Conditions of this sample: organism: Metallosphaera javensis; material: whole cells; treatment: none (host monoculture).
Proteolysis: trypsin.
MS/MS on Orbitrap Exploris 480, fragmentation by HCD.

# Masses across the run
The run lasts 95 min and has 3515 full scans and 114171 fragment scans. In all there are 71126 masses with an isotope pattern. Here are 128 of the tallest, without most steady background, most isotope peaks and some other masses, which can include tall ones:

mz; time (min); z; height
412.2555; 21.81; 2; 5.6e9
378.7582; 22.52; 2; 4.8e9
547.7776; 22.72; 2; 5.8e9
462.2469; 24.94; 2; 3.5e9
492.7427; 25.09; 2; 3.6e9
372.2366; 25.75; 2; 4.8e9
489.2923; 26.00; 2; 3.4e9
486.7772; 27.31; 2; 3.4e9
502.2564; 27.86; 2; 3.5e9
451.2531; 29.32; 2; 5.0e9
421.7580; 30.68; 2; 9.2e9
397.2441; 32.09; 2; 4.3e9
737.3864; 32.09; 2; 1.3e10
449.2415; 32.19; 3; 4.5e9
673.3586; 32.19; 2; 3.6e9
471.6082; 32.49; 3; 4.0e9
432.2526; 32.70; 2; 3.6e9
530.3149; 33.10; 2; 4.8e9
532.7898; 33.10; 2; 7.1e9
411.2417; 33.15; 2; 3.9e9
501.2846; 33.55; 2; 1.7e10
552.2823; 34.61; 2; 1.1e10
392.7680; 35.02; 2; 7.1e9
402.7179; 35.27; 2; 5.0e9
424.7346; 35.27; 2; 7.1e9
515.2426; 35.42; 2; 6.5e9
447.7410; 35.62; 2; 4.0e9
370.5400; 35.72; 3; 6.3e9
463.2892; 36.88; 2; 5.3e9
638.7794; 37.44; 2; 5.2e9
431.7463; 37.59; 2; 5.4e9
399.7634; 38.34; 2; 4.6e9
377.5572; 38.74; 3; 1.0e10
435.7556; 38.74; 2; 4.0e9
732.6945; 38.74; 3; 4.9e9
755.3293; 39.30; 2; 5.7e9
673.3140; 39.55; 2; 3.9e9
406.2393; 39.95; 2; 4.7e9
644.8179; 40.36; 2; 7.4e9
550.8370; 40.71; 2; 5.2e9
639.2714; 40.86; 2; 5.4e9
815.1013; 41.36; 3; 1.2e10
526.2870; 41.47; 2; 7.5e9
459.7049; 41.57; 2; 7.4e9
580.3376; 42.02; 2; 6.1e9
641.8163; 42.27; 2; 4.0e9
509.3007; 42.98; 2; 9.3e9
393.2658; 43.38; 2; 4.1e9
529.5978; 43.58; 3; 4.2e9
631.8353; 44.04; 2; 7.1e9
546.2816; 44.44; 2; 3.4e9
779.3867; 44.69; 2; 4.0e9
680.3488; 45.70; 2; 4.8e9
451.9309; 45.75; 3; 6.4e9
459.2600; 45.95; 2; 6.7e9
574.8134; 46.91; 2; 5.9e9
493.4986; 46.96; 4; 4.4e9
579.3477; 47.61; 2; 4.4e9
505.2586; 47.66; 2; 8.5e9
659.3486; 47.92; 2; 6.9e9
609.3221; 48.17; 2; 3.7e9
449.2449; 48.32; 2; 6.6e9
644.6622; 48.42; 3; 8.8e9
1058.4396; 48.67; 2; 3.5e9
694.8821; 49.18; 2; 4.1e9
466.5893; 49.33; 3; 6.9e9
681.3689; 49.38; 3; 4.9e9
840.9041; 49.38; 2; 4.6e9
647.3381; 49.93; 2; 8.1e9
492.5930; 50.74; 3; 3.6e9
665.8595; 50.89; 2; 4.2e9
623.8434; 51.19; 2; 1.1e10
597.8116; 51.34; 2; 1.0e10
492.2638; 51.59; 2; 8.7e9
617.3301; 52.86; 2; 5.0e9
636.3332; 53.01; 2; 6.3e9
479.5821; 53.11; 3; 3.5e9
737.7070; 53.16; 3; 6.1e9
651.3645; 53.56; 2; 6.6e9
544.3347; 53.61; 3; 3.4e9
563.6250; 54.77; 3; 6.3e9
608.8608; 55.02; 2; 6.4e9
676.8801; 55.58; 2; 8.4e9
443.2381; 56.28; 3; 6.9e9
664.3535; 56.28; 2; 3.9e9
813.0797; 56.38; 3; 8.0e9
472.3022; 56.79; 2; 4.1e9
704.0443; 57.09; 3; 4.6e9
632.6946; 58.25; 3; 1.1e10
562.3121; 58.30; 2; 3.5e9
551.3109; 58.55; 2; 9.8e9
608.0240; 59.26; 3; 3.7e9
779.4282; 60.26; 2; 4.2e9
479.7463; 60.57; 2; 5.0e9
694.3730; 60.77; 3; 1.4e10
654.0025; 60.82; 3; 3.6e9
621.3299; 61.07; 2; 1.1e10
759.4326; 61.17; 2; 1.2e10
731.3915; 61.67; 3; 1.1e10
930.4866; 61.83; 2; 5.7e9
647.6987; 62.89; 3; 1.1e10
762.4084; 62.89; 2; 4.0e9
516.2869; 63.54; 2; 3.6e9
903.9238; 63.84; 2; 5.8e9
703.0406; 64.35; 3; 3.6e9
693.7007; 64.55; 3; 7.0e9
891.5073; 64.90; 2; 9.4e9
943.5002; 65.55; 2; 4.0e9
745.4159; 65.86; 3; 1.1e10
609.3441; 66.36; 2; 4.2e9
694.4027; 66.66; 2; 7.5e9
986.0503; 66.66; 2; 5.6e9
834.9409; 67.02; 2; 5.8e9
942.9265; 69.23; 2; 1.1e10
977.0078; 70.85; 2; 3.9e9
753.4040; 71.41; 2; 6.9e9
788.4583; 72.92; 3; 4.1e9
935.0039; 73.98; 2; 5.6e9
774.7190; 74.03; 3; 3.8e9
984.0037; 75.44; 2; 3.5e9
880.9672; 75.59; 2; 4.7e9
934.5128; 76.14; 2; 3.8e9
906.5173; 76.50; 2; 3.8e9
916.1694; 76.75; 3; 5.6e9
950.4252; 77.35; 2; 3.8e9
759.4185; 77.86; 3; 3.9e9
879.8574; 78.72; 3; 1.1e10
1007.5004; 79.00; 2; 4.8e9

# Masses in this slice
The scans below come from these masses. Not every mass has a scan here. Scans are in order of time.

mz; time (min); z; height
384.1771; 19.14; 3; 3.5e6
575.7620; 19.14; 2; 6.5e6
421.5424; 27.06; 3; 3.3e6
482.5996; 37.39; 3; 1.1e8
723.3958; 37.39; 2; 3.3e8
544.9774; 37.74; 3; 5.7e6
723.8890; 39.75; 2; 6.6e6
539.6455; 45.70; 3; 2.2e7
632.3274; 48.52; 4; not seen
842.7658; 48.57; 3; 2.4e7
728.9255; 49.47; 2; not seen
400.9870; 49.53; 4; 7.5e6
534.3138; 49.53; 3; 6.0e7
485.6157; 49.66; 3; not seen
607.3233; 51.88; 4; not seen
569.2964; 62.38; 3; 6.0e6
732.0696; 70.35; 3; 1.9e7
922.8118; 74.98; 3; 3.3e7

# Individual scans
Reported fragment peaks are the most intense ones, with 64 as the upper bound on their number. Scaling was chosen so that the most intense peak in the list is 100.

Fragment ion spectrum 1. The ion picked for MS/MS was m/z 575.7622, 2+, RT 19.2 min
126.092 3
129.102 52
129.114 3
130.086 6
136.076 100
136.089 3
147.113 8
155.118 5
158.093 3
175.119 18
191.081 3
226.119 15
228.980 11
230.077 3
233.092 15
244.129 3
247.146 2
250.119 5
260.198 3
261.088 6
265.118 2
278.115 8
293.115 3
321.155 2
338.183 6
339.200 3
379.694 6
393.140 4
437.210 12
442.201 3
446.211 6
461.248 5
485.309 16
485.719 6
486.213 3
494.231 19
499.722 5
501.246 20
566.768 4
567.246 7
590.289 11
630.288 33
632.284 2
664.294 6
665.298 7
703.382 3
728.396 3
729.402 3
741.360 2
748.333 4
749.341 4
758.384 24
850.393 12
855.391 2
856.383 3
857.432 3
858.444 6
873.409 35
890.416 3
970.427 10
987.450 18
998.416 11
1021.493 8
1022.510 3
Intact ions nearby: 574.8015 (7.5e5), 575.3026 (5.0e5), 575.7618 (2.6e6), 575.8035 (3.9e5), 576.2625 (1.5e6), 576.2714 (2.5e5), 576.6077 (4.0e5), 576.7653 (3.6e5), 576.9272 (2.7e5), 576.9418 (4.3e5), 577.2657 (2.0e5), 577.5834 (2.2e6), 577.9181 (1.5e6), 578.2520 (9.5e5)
What each peak is:
- 175.119: y1 +R
- 338.183: y2 +Y
- 501.246: y3 +Y
- 630.288: y4 +E
- 758.384: y5 +K
- 379.694: y5^2
- 873.409: y6 +D
- 437.210: y6^2
- 987.450: y7 +N
- 494.231: y7^2
- 278.115: b2 +YN
- 393.140: b3 +D
- 158.093: y1-NH3
- 321.155: y2-NH3
- 741.360: y5-NH3
- 855.391: y6-H2O
- 856.383: y6-NH3
- 970.427: y7-NH3
- 485.719: y7-NH3^2
- 261.088: b2-NH3
- 250.119: a2
- 567.246: precursor-NH3^2
- 230.077: int ND
- 244.129: int DK
- 265.118: int EY-CO
- 293.115: int EY
- 129.114: imm R
- 136.076: imm Y
Peptide call: YNDKEYYR
How sure: 0.99

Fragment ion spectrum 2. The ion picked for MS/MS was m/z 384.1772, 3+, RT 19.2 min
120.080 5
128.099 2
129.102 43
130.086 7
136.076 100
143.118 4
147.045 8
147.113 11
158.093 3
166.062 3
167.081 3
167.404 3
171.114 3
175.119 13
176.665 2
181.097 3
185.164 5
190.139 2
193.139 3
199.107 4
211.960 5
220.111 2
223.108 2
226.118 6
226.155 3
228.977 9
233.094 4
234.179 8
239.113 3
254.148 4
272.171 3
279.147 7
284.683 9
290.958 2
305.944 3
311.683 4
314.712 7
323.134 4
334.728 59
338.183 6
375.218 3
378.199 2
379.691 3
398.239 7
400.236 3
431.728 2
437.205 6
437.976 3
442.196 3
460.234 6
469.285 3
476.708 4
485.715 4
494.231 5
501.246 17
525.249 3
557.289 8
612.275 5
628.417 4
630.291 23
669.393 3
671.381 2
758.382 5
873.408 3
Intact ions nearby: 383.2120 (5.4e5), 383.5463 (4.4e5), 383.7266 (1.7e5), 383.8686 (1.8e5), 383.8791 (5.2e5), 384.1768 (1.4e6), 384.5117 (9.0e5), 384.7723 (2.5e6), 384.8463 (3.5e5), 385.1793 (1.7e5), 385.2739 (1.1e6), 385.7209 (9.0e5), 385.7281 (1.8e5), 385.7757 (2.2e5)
The same neutral mass as scan 1, in a different charge state and at about the same time. Shared peaks include that scan's y2, y3, y4, y5, y5^2, y6, y6^2 and y7^2.
What each peak is:
- 175.119: y1 +R
- 338.183: y2 +Y
- 501.246: y3 +Y
- 630.291: y4 +E
- 758.382: y5 +K
- 379.691: y5^2
- 873.408: y6 +D
- 437.205: y6^2
- 494.231: y7^2 +N
- 158.093: y1-NH3
- 612.275: y4-H2O
- 485.715: y7-NH3^2
- 136.076: imm Y
Peptide call: YNDKEYYR
How sure: 0.99

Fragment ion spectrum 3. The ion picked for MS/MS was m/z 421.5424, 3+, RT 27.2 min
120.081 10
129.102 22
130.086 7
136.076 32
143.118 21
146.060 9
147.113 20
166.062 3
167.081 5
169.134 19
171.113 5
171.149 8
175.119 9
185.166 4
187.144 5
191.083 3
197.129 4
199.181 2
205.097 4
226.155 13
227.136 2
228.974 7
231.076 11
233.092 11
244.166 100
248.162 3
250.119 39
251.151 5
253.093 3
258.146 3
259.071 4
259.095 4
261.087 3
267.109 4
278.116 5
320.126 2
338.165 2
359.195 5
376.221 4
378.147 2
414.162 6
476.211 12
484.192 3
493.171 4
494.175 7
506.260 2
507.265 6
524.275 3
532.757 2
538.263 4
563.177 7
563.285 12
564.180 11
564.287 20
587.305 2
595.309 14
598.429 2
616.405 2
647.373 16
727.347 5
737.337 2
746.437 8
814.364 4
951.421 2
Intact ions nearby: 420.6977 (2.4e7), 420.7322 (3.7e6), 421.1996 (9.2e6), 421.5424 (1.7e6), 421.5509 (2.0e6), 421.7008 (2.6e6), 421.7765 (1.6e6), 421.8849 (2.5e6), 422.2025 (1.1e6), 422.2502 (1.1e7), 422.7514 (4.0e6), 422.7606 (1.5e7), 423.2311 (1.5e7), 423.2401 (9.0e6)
What each peak is: no assignments
Peptide call: no peptide assigned

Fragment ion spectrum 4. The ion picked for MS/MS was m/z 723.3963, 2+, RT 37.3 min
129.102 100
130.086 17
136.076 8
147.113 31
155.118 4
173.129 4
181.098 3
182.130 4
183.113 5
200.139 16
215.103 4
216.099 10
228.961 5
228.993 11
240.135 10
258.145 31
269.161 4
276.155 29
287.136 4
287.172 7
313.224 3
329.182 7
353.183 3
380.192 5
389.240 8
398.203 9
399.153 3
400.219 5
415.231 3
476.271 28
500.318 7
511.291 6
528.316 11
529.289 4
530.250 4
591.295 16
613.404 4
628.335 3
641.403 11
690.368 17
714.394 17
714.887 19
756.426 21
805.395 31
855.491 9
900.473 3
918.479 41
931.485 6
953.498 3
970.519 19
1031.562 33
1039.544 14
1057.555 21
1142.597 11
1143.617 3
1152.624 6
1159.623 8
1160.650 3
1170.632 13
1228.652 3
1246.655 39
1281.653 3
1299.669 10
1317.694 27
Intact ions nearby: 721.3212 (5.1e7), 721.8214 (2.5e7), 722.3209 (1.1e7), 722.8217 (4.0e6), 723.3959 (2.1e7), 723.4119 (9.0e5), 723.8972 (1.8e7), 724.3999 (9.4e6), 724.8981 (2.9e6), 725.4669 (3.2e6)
What each peak is:
- 147.113: y1 +K
- 276.155: y2 +E
- 389.240: y3 +I
- 476.271: y4 +S
- 591.295: y5 +D
- 690.368: y6 +V
- 805.395: y7 +D
- 918.479: y8 +L
- 1031.562: y9 +L
- 1159.623: y10 +Q
- 1246.655: y11 +S
- 1317.694: y12 +A
- 200.139: b2 +KA
- 287.172: b3 +S
- 415.231: b4 +Q
- 528.316: b5 +L
- 641.403: b6 +L
- 756.426: b7 +D
- 855.491: b8 +V
- 970.519: b9 +D
- 1057.555: b10 +S
- 1170.632: b11 +I
- 1299.669: b12 +E
- 129.102: y1-H2O
- 130.086: y1-NH3
- 258.145: y2-H2O
- 900.473: y8-H2O
- 1142.597: y10-NH3
- 1228.652: y11-H2O
- 182.130: b2-H2O
- 183.113: b2-NH3
- 269.161: b3-H2O
- 398.203: b4-NH3
- 511.291: b5-NH3
- 953.498: b9-NH3
- 1039.544: b10-H2O
- 1152.624: b11-H2O
- 500.318: a5
- 613.404: a6
- 714.394: precursor-H2O^2
- 714.887: precursor-NH3^2
- 215.103: int DV
- 216.099: int SQ
- 287.136: int ASQ
- 329.182: int SQL
- 400.219: int ASQL
Peptide call: KASQLLDVDSIEK
How sure: 0.99

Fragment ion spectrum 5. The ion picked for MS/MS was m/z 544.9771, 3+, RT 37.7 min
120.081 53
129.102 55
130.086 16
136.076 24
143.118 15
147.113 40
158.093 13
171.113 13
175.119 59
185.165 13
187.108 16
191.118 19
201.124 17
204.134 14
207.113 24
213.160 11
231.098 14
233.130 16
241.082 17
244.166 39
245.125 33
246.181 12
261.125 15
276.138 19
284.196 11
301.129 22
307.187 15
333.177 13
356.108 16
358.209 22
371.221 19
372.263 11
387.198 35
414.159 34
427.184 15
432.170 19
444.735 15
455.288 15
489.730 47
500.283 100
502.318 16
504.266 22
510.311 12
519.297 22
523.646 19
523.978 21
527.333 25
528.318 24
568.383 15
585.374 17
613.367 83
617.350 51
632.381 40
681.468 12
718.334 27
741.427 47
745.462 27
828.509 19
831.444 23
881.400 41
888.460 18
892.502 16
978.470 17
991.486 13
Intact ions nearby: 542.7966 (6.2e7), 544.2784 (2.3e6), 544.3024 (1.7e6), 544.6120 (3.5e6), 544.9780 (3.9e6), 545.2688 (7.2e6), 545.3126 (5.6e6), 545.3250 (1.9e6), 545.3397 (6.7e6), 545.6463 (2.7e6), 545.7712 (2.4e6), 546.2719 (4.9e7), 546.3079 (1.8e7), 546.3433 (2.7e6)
What each peak is:
- 147.113: y1 +K
- 244.166: y2 +P
- 372.263: y3 +K
- 519.297: y4 +M[Oxidation]
- 632.381: y5 +L
- 745.462: y6 +L
- 892.502: y7 +M[Oxidation]
- 387.198: b3 +RTE
- 500.283: b4 +I
- 613.367: b5 +L
- 307.187: b5^2
- 741.427: b6 +Q
- 371.221: b6^2
- 888.460: b7 +M[Oxidation]
- 444.735: b7^2
- 129.102: y1-H2O
- 130.086: y1-NH3
- 568.383: y5-CH4SO
- 681.468: y6-CH4SO
- 585.374: a5
- 523.646: precursor-CH4SO^3
- 523.978: precursor-CH4SO^3 iso1
Peptide call: RTEILQM[Oxidation]LLM[Oxidation]KPK
How sure: 0.99

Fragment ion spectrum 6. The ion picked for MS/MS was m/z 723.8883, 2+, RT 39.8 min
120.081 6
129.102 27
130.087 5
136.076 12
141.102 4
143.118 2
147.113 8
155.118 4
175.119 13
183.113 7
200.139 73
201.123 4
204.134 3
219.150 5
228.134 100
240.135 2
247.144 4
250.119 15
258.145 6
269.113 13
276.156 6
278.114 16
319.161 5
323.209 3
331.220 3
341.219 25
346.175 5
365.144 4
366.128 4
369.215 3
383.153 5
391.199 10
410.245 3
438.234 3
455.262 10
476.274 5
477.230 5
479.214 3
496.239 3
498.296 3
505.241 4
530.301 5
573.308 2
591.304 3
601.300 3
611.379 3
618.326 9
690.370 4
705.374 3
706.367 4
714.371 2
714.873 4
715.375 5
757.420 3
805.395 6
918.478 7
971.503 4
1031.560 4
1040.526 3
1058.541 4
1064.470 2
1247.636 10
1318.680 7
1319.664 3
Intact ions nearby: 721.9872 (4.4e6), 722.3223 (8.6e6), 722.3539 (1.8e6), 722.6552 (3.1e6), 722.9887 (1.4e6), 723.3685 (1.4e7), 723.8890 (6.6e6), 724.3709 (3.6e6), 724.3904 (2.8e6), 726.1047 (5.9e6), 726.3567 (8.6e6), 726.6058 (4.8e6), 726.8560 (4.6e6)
Against scan 4, this peptide measures about 0.98 Da heavier. Shared peaks include that scan's y1, y2, y4, y5, y6, y7, y8 and y9. Moved by the same mass: scan 4's b7 to 757.420, b9 to 971.503, b10 to 1058.541, y11 to 1247.636, y12 to 1318.680.
What each peak is:
- 147.113: y1 +K
- 276.156: y2 +E
- 476.274: y4 +SI
- 591.304: y5 +D
- 690.370: y6 +V
- 805.395: y7 +D
- 918.478: y8 +L
- 1031.560: y9 +L
- 1247.636: y11 +SQ[Deamidated]
- 1318.680: y12 +A
- 200.139: b2 +KA
- 757.420: b7
- 971.503: b9 +VD
- 1058.541: b10 +S
- 129.102: y1-H2O
- 130.087: y1-NH3
- 258.145: y2-H2O
- 183.113: b2-NH3
- 1040.526: b10-H2O
- 714.873: precursor-H2O^2
- 715.375: precursor-NH3^2
Peptide call: KASQ[Deamidated]LLDVDSIEK
How sure: 0.98

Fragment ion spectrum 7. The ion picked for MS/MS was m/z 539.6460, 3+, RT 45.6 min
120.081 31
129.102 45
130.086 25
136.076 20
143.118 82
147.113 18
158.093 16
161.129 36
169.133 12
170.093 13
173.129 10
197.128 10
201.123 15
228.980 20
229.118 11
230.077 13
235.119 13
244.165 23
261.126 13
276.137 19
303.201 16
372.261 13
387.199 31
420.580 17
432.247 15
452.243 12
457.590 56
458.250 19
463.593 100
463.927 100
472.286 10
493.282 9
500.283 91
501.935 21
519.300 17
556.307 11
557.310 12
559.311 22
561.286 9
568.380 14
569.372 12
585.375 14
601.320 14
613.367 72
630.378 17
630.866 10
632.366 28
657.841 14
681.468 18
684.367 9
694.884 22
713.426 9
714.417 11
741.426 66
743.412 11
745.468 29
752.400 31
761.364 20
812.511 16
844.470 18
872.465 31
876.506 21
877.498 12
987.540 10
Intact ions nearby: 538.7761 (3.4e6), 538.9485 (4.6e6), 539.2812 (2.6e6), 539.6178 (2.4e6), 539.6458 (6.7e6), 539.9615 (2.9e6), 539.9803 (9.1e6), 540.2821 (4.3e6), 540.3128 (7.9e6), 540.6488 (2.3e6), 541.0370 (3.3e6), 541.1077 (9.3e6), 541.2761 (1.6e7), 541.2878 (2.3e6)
Relative to scan 5, this peptide measures about 15.99 Da lighter. Shared peaks include that scan's b4, b5, b6, y1, y2, y3, y4 and y6. Shifted by that mass: that scan's b7 to 872.465, y7 to 876.506.
What each peak is:
- 147.113: y1 +K
- 244.165: y2 +P
- 372.261: y3 +K
- 519.300: y4 +M[Oxidation]
- 745.468: y6 +LL
- 876.506: y7 +M
- 387.199: b3 +RTE
- 500.283: b4 +I
- 613.367: b5 +L
- 741.426: b6 +Q
- 872.465: b7 +M
- 493.282: b8^2 +L
- 129.102: y1-H2O
- 130.086: y1-NH3
- 568.380: y5-CH4SO
- 681.468: y6-CH4SO
- 812.511: y7-CH4SO
- 987.540: y8-NH3
- 472.286: a4
- 585.375: a5
- 713.426: a6
- 844.470: a7
Peptide call: RTEILQMLLM[Oxidation]KPK
How sure: 0.99

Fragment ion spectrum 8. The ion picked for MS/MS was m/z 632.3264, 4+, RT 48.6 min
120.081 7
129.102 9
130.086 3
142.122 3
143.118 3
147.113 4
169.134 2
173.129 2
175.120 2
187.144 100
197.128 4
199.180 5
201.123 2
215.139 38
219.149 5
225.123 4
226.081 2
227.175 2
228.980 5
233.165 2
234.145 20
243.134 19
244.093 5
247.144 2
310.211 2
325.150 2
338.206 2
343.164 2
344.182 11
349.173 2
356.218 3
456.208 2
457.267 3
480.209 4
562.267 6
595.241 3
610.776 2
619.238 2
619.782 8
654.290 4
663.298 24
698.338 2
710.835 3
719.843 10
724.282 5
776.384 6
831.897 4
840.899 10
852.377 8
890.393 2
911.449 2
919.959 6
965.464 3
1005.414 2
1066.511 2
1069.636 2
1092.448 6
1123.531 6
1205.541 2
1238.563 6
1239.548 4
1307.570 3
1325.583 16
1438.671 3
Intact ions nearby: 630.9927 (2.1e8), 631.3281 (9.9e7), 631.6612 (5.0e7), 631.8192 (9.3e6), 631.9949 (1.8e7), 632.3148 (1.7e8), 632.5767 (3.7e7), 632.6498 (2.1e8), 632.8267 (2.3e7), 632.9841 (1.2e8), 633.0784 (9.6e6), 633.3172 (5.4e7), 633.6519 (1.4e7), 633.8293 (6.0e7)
What each peak is:
- 175.120: y1 +R
- 919.959: y17^2
- 244.093: b2 +EN
- 343.164: b3 +V
- 911.449: y17-NH3^2
- 226.081: b2-H2O
- 325.150: b3-H2O
- 120.081: imm F
Peptide call: ENVVFVSGSDEHGTPIEIEAIKR
How sure: 0.60

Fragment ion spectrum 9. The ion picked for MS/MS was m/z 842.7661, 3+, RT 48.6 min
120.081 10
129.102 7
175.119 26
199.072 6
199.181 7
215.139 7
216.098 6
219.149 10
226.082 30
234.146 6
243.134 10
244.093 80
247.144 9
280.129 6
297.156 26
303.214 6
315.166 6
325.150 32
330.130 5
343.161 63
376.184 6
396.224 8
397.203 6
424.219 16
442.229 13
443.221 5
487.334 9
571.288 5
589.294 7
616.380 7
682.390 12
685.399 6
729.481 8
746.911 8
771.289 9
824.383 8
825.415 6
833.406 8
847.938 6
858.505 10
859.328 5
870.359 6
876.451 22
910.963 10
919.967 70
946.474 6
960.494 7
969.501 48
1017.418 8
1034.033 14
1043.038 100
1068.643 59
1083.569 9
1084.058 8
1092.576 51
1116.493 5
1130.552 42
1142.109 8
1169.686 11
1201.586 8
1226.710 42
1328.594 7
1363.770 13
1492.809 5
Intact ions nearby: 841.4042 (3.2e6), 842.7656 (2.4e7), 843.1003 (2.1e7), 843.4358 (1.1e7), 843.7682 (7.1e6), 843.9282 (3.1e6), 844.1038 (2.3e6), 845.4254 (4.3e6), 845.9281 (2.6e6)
What each peak is:
- 175.119: y1 +R
- 303.214: y2 +K
- 487.334: y4 +AI
- 616.380: y5 +E
- 858.505: y7 +EI
- 1068.643: y9 +PI
- 1169.686: y10 +T
- 1226.710: y11 +G
- 1363.770: y12 +H
- 682.390: y12^2
- 1492.809: y13 +E
- 746.911: y13^2
- 847.938: y15^2 +SD
- 876.451: y16^2 +G
- 919.967: y17^2 +S
- 969.501: y18^2 +V
- 1043.038: y19^2 +F
- 1092.576: y20^2 +V
- 1142.109: y21^2 +V
- 244.093: b2 +EN
- 343.161: b3 +V
- 442.229: b4 +V
- 589.294: b5 +F
- 910.963: y17-H2O^2
- 960.494: y18-H2O^2
- 1034.033: y19-H2O^2
- 1083.569: y20-H2O^2
- 1084.058: y20-NH3^2
- 226.082: b2-H2O
- 325.150: b3-H2O
- 424.219: b4-H2O
- 571.288: b5-H2O
- 216.098: a2
- 315.166: a3
- 215.139: int IE-CO
- 219.149: int VF-CO
- 243.134: int IE
- 247.144: int VF
- 120.081: imm F
Peptide call: ENVVFVSGSDEHGTPIEIEAIKR
How sure: 0.99

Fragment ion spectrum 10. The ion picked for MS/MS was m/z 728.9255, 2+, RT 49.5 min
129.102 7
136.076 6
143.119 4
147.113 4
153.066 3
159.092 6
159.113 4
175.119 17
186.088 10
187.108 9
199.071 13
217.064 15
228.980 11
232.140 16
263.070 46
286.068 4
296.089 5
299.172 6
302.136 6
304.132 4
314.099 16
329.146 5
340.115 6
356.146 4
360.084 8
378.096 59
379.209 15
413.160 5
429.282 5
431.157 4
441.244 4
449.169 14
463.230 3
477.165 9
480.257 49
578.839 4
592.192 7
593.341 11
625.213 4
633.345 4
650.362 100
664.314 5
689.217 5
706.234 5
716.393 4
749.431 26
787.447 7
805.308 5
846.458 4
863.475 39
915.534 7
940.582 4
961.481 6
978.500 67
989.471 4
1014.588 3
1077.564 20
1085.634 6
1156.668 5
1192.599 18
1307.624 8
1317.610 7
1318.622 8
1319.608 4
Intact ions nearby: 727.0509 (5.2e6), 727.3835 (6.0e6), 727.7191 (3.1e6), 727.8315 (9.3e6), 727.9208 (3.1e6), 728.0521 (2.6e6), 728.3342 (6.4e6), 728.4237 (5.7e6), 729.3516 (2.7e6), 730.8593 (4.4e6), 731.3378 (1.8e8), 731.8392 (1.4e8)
What each peak is:
- 175.119: y1 +R
- 716.393: y6
- 915.534: y8 +KA
- 1014.588: y9 +V
- 1085.634: y10 +A
- 1156.668: y11 +A
- 578.839: y11^2
- 186.088: b2 +AN
- 299.172: b3 +I
- 441.244: b5 +AA
Peptide call: ANIAAVKAVEEALR via the M+2 peak
How sure: 0.55

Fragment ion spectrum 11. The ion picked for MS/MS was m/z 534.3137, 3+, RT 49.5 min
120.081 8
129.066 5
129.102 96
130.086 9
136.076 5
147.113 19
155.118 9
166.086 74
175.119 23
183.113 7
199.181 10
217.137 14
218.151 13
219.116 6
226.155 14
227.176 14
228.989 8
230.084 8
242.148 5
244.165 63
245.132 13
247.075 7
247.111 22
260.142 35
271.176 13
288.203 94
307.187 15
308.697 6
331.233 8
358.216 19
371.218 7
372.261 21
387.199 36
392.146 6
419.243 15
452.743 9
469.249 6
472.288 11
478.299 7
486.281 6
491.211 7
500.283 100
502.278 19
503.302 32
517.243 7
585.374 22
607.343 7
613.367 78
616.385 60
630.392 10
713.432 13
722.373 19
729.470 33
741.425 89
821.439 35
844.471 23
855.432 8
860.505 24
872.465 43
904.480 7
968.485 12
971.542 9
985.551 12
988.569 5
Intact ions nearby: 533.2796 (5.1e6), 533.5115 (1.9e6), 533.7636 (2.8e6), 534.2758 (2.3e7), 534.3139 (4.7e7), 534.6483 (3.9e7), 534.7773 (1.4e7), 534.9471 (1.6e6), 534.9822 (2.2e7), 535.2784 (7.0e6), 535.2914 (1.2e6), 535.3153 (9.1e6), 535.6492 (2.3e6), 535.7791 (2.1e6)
Relative to scan 7, this peptide measures about 16.00 Da lighter. The peaks in common include scan 7's b3, b4, b5, b6, b7, y1, y2 and y3. Moved by the same mass: that scan's y4 to 503.302, y6 to 729.470, y7 to 860.505.
What each peak is:
- 147.113: y1 +K
- 244.165: y2 +P
- 372.261: y3 +K
- 503.302: y4 +M
- 616.385: y5 +L
- 308.697: y5^2
- 729.470: y6 +L
- 860.505: y7 +M
- 988.569: y8 +Q
- 387.199: b3 +RTE
- 500.283: b4 +I
- 613.367: b5 +L
- 307.187: b5^2
- 741.425: b6 +Q
- 371.218: b6^2
- 872.465: b7 +M
- 985.551: b8 +L
- 129.102: y1-H2O
- 130.086: y1-NH3
- 226.155: y2-H2O
- 971.542: y8-NH3
- 855.432: b7-NH3
- 472.288: a4
- 585.374: a5
- 713.432: a6
- 844.471: a7
- 199.181: int IL-CO
- 217.137: int ML-CO
- 227.176: int IL
- 242.148: int LQ
- 245.132: int ML
- 260.142: int MK
- 358.216: int MLL
Peptide call: RTEILQMLLMKPK
How sure: 0.99
Another precursor seems to contribute: VM[Oxidation]VDEFLAK [z=2] - y2 218.151, b2 247.111, y3 331.233, y4 478.299, y5 607.343, y6 722.373, y7 821.439

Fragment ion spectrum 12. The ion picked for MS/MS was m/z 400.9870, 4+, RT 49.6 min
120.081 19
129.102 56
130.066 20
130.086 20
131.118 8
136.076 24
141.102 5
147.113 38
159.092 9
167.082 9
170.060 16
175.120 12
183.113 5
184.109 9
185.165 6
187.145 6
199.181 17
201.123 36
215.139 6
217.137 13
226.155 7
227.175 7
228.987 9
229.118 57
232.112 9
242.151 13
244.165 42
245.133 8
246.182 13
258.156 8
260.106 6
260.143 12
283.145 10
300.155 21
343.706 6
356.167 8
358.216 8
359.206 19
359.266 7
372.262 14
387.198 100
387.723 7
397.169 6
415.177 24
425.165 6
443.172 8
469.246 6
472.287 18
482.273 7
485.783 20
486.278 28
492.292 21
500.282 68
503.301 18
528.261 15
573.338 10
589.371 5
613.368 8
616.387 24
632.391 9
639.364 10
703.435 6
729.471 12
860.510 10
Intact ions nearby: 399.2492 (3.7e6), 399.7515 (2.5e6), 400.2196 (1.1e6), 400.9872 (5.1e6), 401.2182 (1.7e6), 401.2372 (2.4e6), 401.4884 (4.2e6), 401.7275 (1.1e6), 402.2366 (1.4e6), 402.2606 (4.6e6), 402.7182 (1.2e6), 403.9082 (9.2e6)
Same neutral mass as scan 11, in a different charge state and at about the same time. The peaks in common include scan 11's b5, y1, y2, y3, y4, y5, y6 and y7.
What each peak is:
- 147.113: y1 +K
- 244.165: y2 +P
- 372.262: y3 +K
- 503.301: y4 +M
- 616.387: y5 +L
- 729.471: y6 +L
- 860.510: y7 +M
- 258.156: b2 +RT
- 387.198: b3 +E
- 500.282: b4 +I
- 613.368: b5 +L
- 129.102: y1-H2O
- 130.086: y1-NH3
- 226.155: y2-H2O
- 486.278: y4-NH3
- 359.206: a3
- 472.287: a4
- 358.216: int MLL
Peptide call: RTEILQMLLMKPK
How sure: 0.99

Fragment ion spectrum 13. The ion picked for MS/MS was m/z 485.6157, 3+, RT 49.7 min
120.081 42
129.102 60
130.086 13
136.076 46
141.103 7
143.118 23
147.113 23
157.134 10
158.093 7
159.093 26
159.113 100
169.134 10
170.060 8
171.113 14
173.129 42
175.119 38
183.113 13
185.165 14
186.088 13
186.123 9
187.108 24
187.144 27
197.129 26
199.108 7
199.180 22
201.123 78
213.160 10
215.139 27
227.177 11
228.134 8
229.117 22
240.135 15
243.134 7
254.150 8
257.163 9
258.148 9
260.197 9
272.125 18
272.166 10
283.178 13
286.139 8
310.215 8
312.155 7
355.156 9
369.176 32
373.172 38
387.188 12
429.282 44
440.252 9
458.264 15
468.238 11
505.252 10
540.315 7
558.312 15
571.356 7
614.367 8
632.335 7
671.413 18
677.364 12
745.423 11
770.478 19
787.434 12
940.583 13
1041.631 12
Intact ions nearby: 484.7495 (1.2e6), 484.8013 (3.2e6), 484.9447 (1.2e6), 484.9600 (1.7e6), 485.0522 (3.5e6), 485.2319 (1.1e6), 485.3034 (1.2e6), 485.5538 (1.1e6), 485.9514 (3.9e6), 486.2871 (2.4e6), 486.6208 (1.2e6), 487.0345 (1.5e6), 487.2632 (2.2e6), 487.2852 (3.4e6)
What each peak is:
- 175.119: y1 +R
- 787.434: y7
- 458.264: y8^2 +K
- 186.088: b2 +AN
- 540.315: b6
- 158.093: a2
Peptide call: ANIAAVKAVEEALR
How sure: 0.65
Runners-up: TLTNPTRPSQVIK (0.20)
The evidence is split between these peptides.

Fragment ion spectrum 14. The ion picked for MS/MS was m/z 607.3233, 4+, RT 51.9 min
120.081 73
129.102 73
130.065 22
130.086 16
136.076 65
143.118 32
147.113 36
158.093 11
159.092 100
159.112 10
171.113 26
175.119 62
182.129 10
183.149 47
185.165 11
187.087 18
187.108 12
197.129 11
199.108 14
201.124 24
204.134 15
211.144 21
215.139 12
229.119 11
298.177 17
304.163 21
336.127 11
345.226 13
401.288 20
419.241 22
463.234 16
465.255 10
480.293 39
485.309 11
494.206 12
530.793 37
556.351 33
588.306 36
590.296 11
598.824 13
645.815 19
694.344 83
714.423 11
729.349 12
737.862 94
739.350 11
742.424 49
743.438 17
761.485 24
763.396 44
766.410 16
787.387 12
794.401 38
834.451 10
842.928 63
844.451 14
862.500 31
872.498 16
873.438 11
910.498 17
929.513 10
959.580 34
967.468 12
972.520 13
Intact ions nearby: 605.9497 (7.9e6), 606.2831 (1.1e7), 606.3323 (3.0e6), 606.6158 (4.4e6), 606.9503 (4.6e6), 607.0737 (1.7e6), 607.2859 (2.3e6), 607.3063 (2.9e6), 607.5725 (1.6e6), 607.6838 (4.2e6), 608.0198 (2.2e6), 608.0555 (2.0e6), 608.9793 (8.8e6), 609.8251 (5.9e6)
What each peak is:
- 175.119: y1 +R
- 401.288: y3 +II
- 530.793: y9^2
- 588.306: y10^2 +D
- 645.815: y11^2 +D
- 694.344: y12^2 +P
- 463.234: y12^3
- 737.862: y13^2 +S
- 794.401: y14^2 +L
- 842.928: y15^2 +P
- 485.309: b5
- 556.351: b6 +A
- 742.424: b7 +W
- 158.093: y1-NH3
- 972.520: y8-NH3
- 729.349: y13-NH3^2
- 183.149: int PL-CO
- 201.124: int LS
- 211.144: int PL
- 229.119: int DI
- 298.177: int PLS
- 159.092: imm W
Peptide call: KTAAIAWPLSPDDATSERDIIR
How sure: 0.99

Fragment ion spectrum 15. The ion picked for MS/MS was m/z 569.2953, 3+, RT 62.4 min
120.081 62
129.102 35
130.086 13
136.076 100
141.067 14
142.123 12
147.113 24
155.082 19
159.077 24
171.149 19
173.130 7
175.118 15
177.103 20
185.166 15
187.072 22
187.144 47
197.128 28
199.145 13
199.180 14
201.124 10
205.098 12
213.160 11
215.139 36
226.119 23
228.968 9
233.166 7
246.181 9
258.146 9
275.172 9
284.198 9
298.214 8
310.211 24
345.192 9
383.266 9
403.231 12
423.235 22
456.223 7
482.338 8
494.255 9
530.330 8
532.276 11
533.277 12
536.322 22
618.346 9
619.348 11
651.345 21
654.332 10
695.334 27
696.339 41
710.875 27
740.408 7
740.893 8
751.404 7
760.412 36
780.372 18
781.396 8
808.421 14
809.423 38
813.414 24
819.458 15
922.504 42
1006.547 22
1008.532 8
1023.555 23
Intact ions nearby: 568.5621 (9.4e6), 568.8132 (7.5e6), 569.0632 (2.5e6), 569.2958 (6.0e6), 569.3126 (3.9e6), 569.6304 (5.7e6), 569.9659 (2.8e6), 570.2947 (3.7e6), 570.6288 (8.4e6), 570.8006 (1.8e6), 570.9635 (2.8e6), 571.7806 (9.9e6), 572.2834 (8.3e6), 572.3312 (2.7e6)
What each peak is:
- 175.118: y1 +R
- 423.235: y3 +FT
- 536.322: y4 +L
- 651.345: y5 +D
- 654.332: y10^2
- 760.412: y12^2 +IV
- 187.072: b2 +GE
- 813.414: b7
- 751.404: y12-H2O^2
- 159.077: a2
- 120.081: imm F
Peptide call: GEIVREEIEDLFTR
How sure: 0.98

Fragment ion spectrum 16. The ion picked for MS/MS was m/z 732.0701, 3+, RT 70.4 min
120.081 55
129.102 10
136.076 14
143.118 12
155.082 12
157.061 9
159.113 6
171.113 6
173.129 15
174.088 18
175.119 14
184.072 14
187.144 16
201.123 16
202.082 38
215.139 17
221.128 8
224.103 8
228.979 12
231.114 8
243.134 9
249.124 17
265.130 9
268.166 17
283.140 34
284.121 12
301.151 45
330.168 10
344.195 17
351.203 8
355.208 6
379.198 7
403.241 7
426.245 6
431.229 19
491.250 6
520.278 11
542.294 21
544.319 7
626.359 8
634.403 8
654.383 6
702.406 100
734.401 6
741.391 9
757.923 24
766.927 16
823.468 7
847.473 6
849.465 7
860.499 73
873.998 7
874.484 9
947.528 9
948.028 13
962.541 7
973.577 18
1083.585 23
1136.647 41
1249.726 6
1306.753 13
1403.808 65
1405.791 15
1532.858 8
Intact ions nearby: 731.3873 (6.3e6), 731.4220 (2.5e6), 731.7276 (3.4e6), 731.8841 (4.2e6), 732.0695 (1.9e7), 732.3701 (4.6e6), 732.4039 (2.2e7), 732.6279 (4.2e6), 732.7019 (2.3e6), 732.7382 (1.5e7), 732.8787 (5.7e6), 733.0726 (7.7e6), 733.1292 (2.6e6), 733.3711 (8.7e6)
What each peak is:
- 175.119: y1 +R
- 634.403: y5
- 860.499: y7 +PE
- 973.577: y8 +I
- 1136.647: y9 +Y
- 1249.726: y10 +I
- 1306.753: y11 +G
- 1403.808: y12 +P
- 702.406: y12^2
- 1532.858: y13 +E
- 766.927: y13^2
- 823.468: y14^2 +I
- 873.998: y15^2 +T
- 947.528: y16^2 +F
- 202.082: b2 +NS
- 301.151: b3 +V
- 757.923: y13-H2O^2
- 184.072: b2-H2O
- 283.140: b3-H2O
- 284.121: b3-NH3
- 174.088: a2
- 143.118: int GI-CO
- 155.082: int PG
- 171.113: int GI
- 187.144: int TI-CO
- 215.139: int TI
- 221.128: int FT-CO
- 231.114: int FT-H2O
- 243.134: int IE
- 249.124: int FT
- 268.166: int PGI
- 431.229: int PGIY
- 491.250: int FTIE
- 120.081: imm F
- 136.076: imm Y
- 948.028: y16^2 iso1
Peptide call: NSVFTIEPGIYIPEK[Methyl]FGIR
How sure: 0.85

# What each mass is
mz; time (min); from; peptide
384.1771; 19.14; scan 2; YNDKEYYR
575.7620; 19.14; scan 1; YNDKEYYR
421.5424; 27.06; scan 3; unknown
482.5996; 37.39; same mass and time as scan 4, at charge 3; KASQLLDVDSIEK
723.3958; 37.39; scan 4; KASQLLDVDSIEK
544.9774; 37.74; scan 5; RTEILQM[Oxidation]LLM[Oxidation]KPK
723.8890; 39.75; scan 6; KASQ[Deamidated]LLDVDSIEK
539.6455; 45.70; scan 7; RTEILQMLLM[Oxidation]KPK
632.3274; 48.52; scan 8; ENVVFVSGSDEHGTPIEIEAIKR (uncertain)
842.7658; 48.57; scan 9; ENVVFVSGSDEHGTPIEIEAIKR
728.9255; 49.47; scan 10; ANIAAVKAVEEALR via the M+2 peak (uncertain)
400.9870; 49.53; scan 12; RTEILQMLLMKPK
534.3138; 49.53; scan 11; RTEILQMLLMKPK
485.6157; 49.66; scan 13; ANIAAVKAVEEALR (uncertain)
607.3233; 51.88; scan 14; KTAAIAWPLSPDDATSERDIIR
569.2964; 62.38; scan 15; GEIVREEIEDLFTR
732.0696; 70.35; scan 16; NSVFTIEPGIYIPEK[Methyl]FGIR
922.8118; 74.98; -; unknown